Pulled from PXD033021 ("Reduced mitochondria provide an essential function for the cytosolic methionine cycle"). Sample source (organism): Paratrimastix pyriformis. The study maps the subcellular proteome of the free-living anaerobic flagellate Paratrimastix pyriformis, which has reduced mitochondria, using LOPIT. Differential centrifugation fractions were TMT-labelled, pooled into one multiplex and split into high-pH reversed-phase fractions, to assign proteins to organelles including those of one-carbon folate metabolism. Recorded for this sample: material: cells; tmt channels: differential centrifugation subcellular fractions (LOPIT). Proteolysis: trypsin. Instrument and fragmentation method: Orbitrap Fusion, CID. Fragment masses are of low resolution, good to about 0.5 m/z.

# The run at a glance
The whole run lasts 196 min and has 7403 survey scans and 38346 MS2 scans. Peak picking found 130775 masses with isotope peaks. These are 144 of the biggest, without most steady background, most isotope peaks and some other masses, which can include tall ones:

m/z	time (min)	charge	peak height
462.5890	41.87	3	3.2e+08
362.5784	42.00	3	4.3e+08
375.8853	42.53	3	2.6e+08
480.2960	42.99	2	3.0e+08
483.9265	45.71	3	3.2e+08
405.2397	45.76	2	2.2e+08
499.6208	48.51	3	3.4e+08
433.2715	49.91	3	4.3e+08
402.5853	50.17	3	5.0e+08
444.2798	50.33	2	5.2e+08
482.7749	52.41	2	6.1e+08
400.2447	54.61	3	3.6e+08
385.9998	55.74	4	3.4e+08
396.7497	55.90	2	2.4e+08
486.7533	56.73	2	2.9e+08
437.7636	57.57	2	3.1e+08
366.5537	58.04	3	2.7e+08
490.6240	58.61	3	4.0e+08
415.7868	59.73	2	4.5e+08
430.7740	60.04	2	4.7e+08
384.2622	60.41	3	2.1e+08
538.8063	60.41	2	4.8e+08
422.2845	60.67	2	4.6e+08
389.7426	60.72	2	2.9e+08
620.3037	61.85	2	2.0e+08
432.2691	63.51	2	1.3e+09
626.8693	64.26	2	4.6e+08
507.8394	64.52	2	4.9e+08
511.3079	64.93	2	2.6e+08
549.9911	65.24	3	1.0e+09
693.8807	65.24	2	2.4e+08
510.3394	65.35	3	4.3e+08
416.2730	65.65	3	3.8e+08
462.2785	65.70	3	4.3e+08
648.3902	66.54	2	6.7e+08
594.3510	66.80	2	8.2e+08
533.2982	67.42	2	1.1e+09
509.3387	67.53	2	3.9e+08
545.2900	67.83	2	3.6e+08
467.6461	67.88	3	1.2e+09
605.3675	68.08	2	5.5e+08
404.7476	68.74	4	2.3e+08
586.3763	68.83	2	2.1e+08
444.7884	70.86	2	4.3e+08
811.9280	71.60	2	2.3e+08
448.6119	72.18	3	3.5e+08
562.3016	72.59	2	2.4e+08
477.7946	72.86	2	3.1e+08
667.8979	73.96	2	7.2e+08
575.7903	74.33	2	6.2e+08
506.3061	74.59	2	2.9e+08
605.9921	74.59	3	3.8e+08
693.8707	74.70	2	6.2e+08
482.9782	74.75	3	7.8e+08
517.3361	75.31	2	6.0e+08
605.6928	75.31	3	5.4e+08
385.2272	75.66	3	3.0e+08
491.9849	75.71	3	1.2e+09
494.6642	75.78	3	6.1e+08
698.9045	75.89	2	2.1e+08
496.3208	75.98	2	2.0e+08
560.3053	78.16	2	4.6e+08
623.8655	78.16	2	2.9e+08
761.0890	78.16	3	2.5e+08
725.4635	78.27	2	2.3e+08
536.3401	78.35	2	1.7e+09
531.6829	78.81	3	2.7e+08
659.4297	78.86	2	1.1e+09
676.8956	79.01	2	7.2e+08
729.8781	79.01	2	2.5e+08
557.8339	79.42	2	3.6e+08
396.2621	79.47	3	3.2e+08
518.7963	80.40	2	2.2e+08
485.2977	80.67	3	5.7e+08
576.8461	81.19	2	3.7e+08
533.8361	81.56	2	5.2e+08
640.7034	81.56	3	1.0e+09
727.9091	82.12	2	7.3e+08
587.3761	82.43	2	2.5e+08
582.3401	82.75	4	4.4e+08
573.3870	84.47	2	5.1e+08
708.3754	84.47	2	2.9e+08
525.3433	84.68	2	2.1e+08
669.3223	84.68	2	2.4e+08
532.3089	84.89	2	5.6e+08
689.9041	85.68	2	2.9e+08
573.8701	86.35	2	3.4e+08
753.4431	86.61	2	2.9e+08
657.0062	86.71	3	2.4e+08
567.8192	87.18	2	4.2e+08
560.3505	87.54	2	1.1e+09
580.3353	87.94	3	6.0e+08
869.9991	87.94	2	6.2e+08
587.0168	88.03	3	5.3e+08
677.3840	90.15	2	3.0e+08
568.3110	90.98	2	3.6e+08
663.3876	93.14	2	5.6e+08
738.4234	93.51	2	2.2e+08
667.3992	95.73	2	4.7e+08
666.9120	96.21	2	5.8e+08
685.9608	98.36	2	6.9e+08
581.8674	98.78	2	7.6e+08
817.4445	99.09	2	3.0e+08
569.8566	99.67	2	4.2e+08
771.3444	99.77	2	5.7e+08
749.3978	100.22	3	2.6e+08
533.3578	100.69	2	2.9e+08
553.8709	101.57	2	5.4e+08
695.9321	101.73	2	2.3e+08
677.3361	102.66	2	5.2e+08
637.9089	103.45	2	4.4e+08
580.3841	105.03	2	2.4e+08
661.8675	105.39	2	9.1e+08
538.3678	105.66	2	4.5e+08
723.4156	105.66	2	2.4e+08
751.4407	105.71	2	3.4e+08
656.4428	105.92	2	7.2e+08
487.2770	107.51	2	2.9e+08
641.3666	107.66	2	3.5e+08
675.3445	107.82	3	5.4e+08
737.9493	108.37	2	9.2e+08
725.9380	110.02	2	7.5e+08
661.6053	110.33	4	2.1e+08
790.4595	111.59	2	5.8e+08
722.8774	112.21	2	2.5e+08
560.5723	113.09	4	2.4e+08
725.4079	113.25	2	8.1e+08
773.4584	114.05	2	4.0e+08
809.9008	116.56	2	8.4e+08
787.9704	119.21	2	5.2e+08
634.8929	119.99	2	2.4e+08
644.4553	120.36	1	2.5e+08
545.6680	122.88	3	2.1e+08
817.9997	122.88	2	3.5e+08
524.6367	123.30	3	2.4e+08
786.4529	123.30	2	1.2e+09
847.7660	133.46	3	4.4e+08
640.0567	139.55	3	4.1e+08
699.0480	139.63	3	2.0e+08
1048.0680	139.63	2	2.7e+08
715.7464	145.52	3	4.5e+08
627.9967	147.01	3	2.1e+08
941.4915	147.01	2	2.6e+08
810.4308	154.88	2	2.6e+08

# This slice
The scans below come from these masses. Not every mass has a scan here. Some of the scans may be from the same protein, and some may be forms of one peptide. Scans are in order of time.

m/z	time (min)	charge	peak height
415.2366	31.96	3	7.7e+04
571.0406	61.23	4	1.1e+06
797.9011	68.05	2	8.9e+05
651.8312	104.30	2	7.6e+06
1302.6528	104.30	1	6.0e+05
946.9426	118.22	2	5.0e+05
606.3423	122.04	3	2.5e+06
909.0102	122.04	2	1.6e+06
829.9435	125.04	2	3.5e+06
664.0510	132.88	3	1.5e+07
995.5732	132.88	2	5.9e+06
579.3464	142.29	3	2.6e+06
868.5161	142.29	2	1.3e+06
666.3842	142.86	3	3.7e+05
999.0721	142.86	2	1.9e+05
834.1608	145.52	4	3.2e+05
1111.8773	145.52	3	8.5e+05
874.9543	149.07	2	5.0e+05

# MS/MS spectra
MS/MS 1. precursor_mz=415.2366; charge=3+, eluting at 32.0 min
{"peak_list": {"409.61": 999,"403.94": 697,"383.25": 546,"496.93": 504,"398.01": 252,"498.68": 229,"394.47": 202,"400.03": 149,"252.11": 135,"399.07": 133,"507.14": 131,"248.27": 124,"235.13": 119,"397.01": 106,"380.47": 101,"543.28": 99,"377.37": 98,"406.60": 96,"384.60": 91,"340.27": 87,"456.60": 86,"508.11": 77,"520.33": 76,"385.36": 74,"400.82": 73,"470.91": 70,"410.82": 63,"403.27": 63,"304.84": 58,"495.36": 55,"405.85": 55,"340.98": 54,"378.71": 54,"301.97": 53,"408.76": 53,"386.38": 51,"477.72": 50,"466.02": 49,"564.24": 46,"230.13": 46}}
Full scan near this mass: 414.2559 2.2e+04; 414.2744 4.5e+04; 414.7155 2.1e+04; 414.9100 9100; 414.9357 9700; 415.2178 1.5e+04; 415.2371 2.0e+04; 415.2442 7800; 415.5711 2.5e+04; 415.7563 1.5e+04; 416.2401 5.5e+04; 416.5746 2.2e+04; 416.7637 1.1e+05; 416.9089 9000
Interpretation: unknown

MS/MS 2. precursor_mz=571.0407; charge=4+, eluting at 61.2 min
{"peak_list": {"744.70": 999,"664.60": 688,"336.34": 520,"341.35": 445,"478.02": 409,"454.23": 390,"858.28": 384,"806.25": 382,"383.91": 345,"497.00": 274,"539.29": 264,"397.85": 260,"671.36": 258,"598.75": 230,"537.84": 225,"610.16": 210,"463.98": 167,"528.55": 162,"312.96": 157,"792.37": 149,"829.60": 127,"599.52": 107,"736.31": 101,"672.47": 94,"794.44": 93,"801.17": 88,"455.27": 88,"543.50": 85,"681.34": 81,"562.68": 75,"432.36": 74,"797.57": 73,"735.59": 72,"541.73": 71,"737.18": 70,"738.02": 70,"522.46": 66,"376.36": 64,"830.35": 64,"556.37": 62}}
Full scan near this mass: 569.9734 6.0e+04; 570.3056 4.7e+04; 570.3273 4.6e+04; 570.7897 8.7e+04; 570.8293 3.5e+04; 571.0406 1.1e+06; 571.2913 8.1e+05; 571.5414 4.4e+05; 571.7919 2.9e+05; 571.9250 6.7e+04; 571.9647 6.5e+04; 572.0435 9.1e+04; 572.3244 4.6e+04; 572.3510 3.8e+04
Interpretation: (tmt)-SHLGGLC(cam)MNC(cam)NHPPTK(tmt) [0.99]
Peak assignments: 312.96 = b4++ | 336.34 = y4++ | 341.35 = b5++ | 376.36 = y1 | 397.85 = b6++ | 454.23 = b2 | 455.27 = b2 M+1 | 478.02 = b7++ | 537.84 = b12+++ | 539.29 = a3 | 541.73 = y7++ | 543.50 = b8++ | 556.37 = y3-H2O | 598.75 = y8++ | 610.16 = y14+++ | 664.60 = y9++ | 671.36 = y4 | 672.47 = y4 M+1 | 681.34 = b5 | 744.70 = y10++ | 794.44 = b6 | 801.17 = y11++ | 806.25 = b12++ | 829.60 = y12++ | 858.28 = y13++

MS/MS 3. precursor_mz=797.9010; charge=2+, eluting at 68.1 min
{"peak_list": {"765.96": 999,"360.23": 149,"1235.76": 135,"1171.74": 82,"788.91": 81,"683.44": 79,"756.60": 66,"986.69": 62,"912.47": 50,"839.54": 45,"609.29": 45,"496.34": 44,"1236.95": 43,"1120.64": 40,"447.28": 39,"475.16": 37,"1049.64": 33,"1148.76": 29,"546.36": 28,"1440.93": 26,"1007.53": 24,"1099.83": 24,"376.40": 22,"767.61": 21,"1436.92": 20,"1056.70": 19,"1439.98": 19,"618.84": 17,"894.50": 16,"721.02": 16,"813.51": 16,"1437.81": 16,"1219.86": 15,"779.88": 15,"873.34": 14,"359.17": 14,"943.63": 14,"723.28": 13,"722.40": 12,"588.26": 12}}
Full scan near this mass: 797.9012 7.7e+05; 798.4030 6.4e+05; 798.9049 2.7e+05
Interpretation: (tmt)-SM(ox)EETAILN(deam)GQR [0.70]
Peak assignments: 360.23 = y3 | 447.28 = b2-NH3 | 475.16 = y4 | 683.44 = y6-H2O | 722.40 = b4 | 788.91 = precursor-H2O++ | 894.50 = b6 | 1007.53 = b7 | 1120.64 = b8 | 1235.76 = b9 | 1236.95 = b9 M+1

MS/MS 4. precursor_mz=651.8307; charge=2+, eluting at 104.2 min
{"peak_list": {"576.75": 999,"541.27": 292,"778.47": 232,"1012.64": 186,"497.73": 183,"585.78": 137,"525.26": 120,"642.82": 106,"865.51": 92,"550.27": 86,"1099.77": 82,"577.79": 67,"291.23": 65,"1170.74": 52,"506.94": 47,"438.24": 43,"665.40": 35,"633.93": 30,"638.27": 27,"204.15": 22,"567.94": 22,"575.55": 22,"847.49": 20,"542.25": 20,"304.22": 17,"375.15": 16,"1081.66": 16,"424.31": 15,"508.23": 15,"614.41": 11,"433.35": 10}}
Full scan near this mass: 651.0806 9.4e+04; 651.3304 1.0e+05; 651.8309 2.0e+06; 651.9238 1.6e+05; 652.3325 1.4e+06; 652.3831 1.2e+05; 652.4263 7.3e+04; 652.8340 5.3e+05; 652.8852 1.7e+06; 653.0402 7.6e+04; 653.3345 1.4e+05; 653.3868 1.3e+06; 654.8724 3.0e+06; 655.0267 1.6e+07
Interpretation: (tmt)-TGNYISFSAN [0.99]
Peak assignments: 204.15 = y2 | 291.23 = y3 | 438.24 = y4 | 508.23 = y5-NH3 | 525.26 = y5 | 638.27 = y6 | 642.82 = precursor-H2O++ | 665.40 = b4 | 778.47 = b5 | 847.49 = b6-H2O | 865.51 = b6 | 1012.64 = b7 | 1081.66 = b8-H2O | 1099.77 = b8 | 1170.74 = b9

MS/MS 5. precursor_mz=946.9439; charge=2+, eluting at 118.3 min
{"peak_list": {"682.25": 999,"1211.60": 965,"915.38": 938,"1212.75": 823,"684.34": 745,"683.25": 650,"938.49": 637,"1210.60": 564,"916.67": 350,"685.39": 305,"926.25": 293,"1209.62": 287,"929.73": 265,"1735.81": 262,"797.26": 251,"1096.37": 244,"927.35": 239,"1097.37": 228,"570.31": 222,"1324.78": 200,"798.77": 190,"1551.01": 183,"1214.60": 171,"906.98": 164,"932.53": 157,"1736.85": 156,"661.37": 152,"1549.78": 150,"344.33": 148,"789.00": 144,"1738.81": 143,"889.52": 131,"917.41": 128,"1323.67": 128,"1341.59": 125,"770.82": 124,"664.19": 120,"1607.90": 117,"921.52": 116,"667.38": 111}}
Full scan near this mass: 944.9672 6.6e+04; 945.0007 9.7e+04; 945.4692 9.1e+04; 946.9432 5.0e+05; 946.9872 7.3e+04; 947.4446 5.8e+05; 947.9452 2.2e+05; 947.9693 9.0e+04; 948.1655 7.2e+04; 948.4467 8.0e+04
Interpretation: (tmt)-GGPENPWEDSWSFR [0.90]
Peak assignments: 344.33 = b2 | 570.31 = b4 | 664.19 = y5-H2O | 667.38 = b5-NH3 | 682.25 = y5 | 684.34 = b5 | 685.39 = b5 M+1 | 797.26 = y6 | 926.25 = y7 | 1096.37 = b8 | 1209.62 = y9 | 1211.60 = b9 | 1212.75 = b9 M+1 | 1323.67 = y10 | 1549.78 = y12

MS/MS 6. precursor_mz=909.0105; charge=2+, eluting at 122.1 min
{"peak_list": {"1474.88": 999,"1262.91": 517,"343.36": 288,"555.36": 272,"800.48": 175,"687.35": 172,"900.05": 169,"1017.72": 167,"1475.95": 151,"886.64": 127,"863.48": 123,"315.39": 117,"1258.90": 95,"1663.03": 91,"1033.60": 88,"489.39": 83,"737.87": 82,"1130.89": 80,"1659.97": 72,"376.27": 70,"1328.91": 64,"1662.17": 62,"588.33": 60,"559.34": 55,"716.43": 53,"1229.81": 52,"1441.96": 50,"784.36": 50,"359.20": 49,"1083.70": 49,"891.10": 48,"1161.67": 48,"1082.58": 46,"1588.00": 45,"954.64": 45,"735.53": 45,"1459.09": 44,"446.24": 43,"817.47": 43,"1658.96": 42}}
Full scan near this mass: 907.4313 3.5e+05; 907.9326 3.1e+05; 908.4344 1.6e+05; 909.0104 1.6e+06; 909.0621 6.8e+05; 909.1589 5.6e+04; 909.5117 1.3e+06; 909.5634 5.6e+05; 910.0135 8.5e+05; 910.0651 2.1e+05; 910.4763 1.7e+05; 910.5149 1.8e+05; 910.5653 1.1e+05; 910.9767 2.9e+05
Interpretation: (tmt)-IPDTQGIGAFTALQR [0.99]
Peak assignments: 315.39 = a1 | 343.36 = b1 | 555.36 = b3 | 588.33 = y5 | 735.53 = y6 | 737.87 = y14++ | 784.36 = b5 | 863.48 = y8 | 900.05 = precursor-H2O++ | 954.64 = b7 | 1033.60 = y10 | 1082.58 = b9 | 1161.67 = y11 | 1229.81 = b10 | 1262.91 = y12 | 1474.88 = y14 | 1475.95 = y14 M+1

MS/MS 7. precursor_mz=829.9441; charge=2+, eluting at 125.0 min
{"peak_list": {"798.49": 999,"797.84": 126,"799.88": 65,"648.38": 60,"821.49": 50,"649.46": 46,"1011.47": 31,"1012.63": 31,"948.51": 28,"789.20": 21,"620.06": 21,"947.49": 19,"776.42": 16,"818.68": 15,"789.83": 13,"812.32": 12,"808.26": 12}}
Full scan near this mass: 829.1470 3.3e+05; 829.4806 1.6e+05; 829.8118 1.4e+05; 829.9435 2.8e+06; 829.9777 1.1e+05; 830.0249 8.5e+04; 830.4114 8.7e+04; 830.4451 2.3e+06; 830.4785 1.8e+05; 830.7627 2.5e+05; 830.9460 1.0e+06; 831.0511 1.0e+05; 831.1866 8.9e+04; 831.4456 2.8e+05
Interpretation: (tmt)-TTAM(ox)VFDNLFVR [0.60]
Peak assignments: 648.38 = y5 | 1011.47 = b7

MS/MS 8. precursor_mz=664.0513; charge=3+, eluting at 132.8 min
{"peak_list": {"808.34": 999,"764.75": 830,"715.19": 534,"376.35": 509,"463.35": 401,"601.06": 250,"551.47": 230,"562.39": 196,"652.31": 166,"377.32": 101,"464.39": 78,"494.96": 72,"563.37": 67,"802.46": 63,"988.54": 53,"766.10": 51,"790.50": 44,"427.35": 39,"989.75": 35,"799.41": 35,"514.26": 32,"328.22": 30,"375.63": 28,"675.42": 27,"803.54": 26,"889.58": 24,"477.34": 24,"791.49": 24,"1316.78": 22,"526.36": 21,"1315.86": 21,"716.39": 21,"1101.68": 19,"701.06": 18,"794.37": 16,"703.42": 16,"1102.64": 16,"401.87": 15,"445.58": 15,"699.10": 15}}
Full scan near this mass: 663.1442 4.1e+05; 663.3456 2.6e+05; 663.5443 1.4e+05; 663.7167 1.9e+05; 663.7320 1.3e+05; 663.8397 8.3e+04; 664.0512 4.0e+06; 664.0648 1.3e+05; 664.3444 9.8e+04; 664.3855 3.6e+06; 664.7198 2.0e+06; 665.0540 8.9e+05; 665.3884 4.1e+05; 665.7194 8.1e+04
Interpretation: (tmt)-SGSNQVWIVDIVSK(tmt) [0.99]
Peak assignments: 376.35 = y1 | 377.32 = y1 M+1 | 463.35 = y2 | 464.39 = y2 M+1 | 494.96 = b7++ | 551.47 = b8++ | 562.39 = y3 | 563.37 = y3 M+1 | 601.06 = b9++ | 703.42 = b5 | 715.19 = b11++ | 764.75 = b12++ | 790.50 = y5 | 791.49 = y5 M+1 | 802.46 = b6 | 803.54 = b6 M+1 | 808.34 = b13++ | 889.58 = y6 | 988.54 = b7 | 1101.68 = b8 | 1102.64 = b8 M+1 | 1315.86 = b10

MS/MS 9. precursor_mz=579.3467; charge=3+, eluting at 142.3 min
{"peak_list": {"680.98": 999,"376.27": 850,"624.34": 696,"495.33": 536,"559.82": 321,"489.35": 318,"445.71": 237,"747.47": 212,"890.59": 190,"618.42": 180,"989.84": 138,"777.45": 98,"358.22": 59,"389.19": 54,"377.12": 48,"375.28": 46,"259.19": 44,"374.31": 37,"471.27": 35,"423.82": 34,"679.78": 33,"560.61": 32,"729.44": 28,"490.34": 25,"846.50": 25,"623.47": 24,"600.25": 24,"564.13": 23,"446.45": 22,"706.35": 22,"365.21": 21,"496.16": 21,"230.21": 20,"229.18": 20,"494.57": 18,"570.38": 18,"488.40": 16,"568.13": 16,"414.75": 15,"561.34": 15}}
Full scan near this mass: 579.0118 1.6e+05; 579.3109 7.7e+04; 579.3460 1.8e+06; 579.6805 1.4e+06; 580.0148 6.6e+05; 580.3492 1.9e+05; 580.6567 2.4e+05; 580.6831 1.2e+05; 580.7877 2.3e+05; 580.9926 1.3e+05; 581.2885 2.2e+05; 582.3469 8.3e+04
Interpretation: (tmt)-EAYIALVEELK(tmt) [0.99]
Peak assignments: 358.22 = y1-H2O | 374.31 = y4++ | 376.27 = y1 | 377.12 = y1 M+1 | 389.19 = b5++ | 423.82 = y5++ | 445.71 = b6++ | 489.35 = y2 | 490.34 = y2 M+1 | 495.33 = b7++ | 559.82 = b8++ | 618.42 = y3 | 624.34 = b9++ | 680.98 = b10++ | 706.35 = b4 | 729.44 = y4-H2O | 747.47 = y4 | 777.45 = b5 | 846.50 = y5 | 890.59 = b6

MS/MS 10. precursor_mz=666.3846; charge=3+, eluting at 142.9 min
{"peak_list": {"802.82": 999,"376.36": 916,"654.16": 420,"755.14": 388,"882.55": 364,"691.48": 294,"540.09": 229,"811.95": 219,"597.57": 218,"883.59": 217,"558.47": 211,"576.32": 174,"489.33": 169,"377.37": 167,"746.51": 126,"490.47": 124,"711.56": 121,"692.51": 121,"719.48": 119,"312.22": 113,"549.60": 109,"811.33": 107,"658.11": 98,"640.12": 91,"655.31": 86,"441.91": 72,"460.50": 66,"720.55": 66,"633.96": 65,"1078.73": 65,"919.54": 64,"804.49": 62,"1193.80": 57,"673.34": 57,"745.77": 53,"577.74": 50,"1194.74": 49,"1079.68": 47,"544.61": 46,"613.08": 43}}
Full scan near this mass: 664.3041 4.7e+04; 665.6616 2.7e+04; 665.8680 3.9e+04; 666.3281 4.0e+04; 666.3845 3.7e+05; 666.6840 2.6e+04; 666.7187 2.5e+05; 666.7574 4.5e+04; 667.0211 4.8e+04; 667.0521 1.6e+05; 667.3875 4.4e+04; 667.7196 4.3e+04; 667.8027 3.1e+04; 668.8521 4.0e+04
Interpretation: (tmt)-QLTFYPVDIDSLK(tmt) [0.99]
Peak assignments: 376.36 = y1 | 377.37 = y1 M+1 | 441.91 = b5++ | 460.50 = y6++ | 489.33 = y2 | 540.09 = b7++ | 549.60 = y8-H2O++ | 558.47 = y8++ or y3-H2O | 576.32 = y3 | 597.57 = b8++ | 640.12 = y9++ | 654.16 = b9++ | 691.48 = y4 | 692.51 = y4 M+1 | 711.56 = b10++ | 719.48 = b4 | 720.55 = b4 M+1 | 755.14 = b11++ | 802.82 = b12-H2O++ | 804.49 = y5 | 811.33 = b12++ or y12-H2O++ | 882.55 = b5 | 883.59 = b5 M+1 | 919.54 = y6 | 1078.73 = b7 | 1079.68 = b7 M+1 | 1193.80 = b8 | 1194.74 = b8 M+1

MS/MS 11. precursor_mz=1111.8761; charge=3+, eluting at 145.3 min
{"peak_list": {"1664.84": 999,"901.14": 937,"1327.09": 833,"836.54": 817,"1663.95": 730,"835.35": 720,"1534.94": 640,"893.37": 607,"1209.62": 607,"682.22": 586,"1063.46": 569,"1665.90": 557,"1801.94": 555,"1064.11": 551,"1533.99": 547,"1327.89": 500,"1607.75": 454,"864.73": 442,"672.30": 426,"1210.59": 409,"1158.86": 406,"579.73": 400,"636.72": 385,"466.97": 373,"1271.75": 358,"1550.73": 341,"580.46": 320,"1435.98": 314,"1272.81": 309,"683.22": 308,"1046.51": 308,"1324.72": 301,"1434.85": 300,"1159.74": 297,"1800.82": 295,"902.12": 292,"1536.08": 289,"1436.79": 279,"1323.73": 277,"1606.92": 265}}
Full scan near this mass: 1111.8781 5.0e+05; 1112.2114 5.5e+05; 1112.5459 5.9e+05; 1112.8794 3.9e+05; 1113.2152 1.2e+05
Relative to scan 5, the neutral mass is about 1440.73 Da heavier. Shared peaks include scan 5's y5, y9 and y10.
Interpretation: (tmt)-EGQQYPLILYVHGGPENPWEDSWSFR [0.90]
Peak assignments: 672.30 = b4 | 682.22 = y5 | 683.22 = y5 M+1 | 835.35 = b5 | 864.73 = b13++ | 893.37 = b14++ | 901.14 = y15++ | 1063.46 = b17++ | 1158.86 = b8 | 1159.74 = b8 M+1 | 1209.62 = y9 | 1210.59 = y9 M+1 | 1271.75 = b9 | 1272.81 = b9 M+1 | 1323.73 = y10 | 1327.09 = b21++ | 1434.85 = b10 | 1435.98 = b10 M+1 | 1533.99 = b11 | 1534.94 = b11 M+1 | 1606.92 = y13 | 1663.95 = y14 | 1800.82 = y15

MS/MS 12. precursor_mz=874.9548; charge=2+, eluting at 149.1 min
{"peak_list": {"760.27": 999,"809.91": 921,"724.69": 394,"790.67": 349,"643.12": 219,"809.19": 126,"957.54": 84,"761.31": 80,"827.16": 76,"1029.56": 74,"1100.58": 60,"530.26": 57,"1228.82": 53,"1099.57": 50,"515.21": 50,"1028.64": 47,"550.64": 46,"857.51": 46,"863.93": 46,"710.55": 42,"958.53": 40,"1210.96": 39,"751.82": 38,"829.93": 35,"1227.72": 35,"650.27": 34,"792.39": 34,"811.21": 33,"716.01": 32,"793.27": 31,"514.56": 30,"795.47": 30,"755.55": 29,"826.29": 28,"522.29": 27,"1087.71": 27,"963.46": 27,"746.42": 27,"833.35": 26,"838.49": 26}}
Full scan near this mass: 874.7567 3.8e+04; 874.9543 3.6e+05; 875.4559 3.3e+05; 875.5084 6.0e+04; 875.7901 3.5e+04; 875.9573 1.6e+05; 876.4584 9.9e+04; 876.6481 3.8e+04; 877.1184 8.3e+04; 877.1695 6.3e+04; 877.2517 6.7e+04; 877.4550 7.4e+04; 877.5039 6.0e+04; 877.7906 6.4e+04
Interpretation: (tmt)-WNPQAMAAQGYAVL [0.90]
Peak assignments: 522.29 = y5 | 530.26 = b2 | 650.27 = y6 | 755.55 = b4 | 792.39 = y8 | 809.19 = b5-NH3 | 957.54 = b6 | 958.53 = b6 M+1 | 1028.64 = b7 | 1099.57 = b8 | 1227.72 = b9

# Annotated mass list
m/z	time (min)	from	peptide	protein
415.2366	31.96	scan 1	unlabelled	-
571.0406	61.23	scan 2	(tmt)-SHLGGLC(cam)MNC(cam)NHPPTK(tmt)	Acyl-CoA-binding protein (A0ABQ8U9A5)
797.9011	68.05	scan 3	(tmt)-SM(ox)EETAILN(deam)GQR (uncertain)	Dipeptidyl-peptidase 4 (A0ABQ8UZB7), if the peptide is right
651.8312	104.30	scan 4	(tmt)-TGNYISFSAN	Dipeptidyl-peptidase 4 (A0ABQ8UZB7)
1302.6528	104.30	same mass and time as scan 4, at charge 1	(tmt)-TGNYISFSAN	Dipeptidyl-peptidase 4 (A0ABQ8UZB7)
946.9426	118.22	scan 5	(tmt)-GGPENPWEDSWSFR	Dipeptidyl-peptidase 4 (A0ABQ8UZB7)
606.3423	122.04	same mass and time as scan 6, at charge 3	(tmt)-IPDTQGIGAFTALQR	Dipeptidyl-peptidase 4 (A0ABQ8UZB7)
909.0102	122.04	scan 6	(tmt)-IPDTQGIGAFTALQR	Dipeptidyl-peptidase 4 (A0ABQ8UZB7)
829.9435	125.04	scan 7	(tmt)-TTAM(ox)VFDNLFVR (uncertain)	Dipeptidyl-peptidase 4 (A0ABQ8UZB7), if the peptide is right
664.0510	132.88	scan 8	(tmt)-SGSNQVWIVDIVSK(tmt)	Dipeptidyl-peptidase 4 (A0ABQ8UZB7)
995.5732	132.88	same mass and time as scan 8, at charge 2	(tmt)-SGSNQVWIVDIVSK(tmt)	Dipeptidyl-peptidase 4 (A0ABQ8UZB7)
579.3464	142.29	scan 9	(tmt)-EAYIALVEELK(tmt)	Acyl-CoA-binding protein (A0ABQ8U9A5)
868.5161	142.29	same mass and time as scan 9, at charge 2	(tmt)-EAYIALVEELK(tmt)	Acyl-CoA-binding protein (A0ABQ8U9A5)
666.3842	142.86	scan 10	(tmt)-QLTFYPVDIDSLK(tmt)	Dipeptidyl-peptidase 4 (A0ABQ8UZB7)
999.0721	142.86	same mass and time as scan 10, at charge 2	(tmt)-QLTFYPVDIDSLK(tmt)	Dipeptidyl-peptidase 4 (A0ABQ8UZB7)
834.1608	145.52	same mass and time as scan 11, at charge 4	(tmt)-EGQQYPLILYVHGGPENPWEDSWSFR	Dipeptidyl-peptidase 4 (A0ABQ8UZB7)
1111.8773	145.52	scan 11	(tmt)-EGQQYPLILYVHGGPENPWEDSWSFR	Dipeptidyl-peptidase 4 (A0ABQ8UZB7)
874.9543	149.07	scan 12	(tmt)-WNPQAMAAQGYAVL	Dipeptidyl-peptidase 4 (A0ABQ8UZB7)

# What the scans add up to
- Scans 2 and 9: 2 peptides of Acyl-CoA-binding protein (PAPYR_9084, A0ABQ8U9A5). These scans cover residues 54-69 and 211-221 of its 223 residues.
- Scans 4, 5, 6, 8, 10, 11 and 12: 7 peptides of Dipeptidyl-peptidase 4 (PAPYR_119, A0ABQ8UZB7). These scans cover residues 102-115, 119-131, 135-144, 479-518 and 656-670 of its 741 residues. Scans 3 and 7 may belong here too.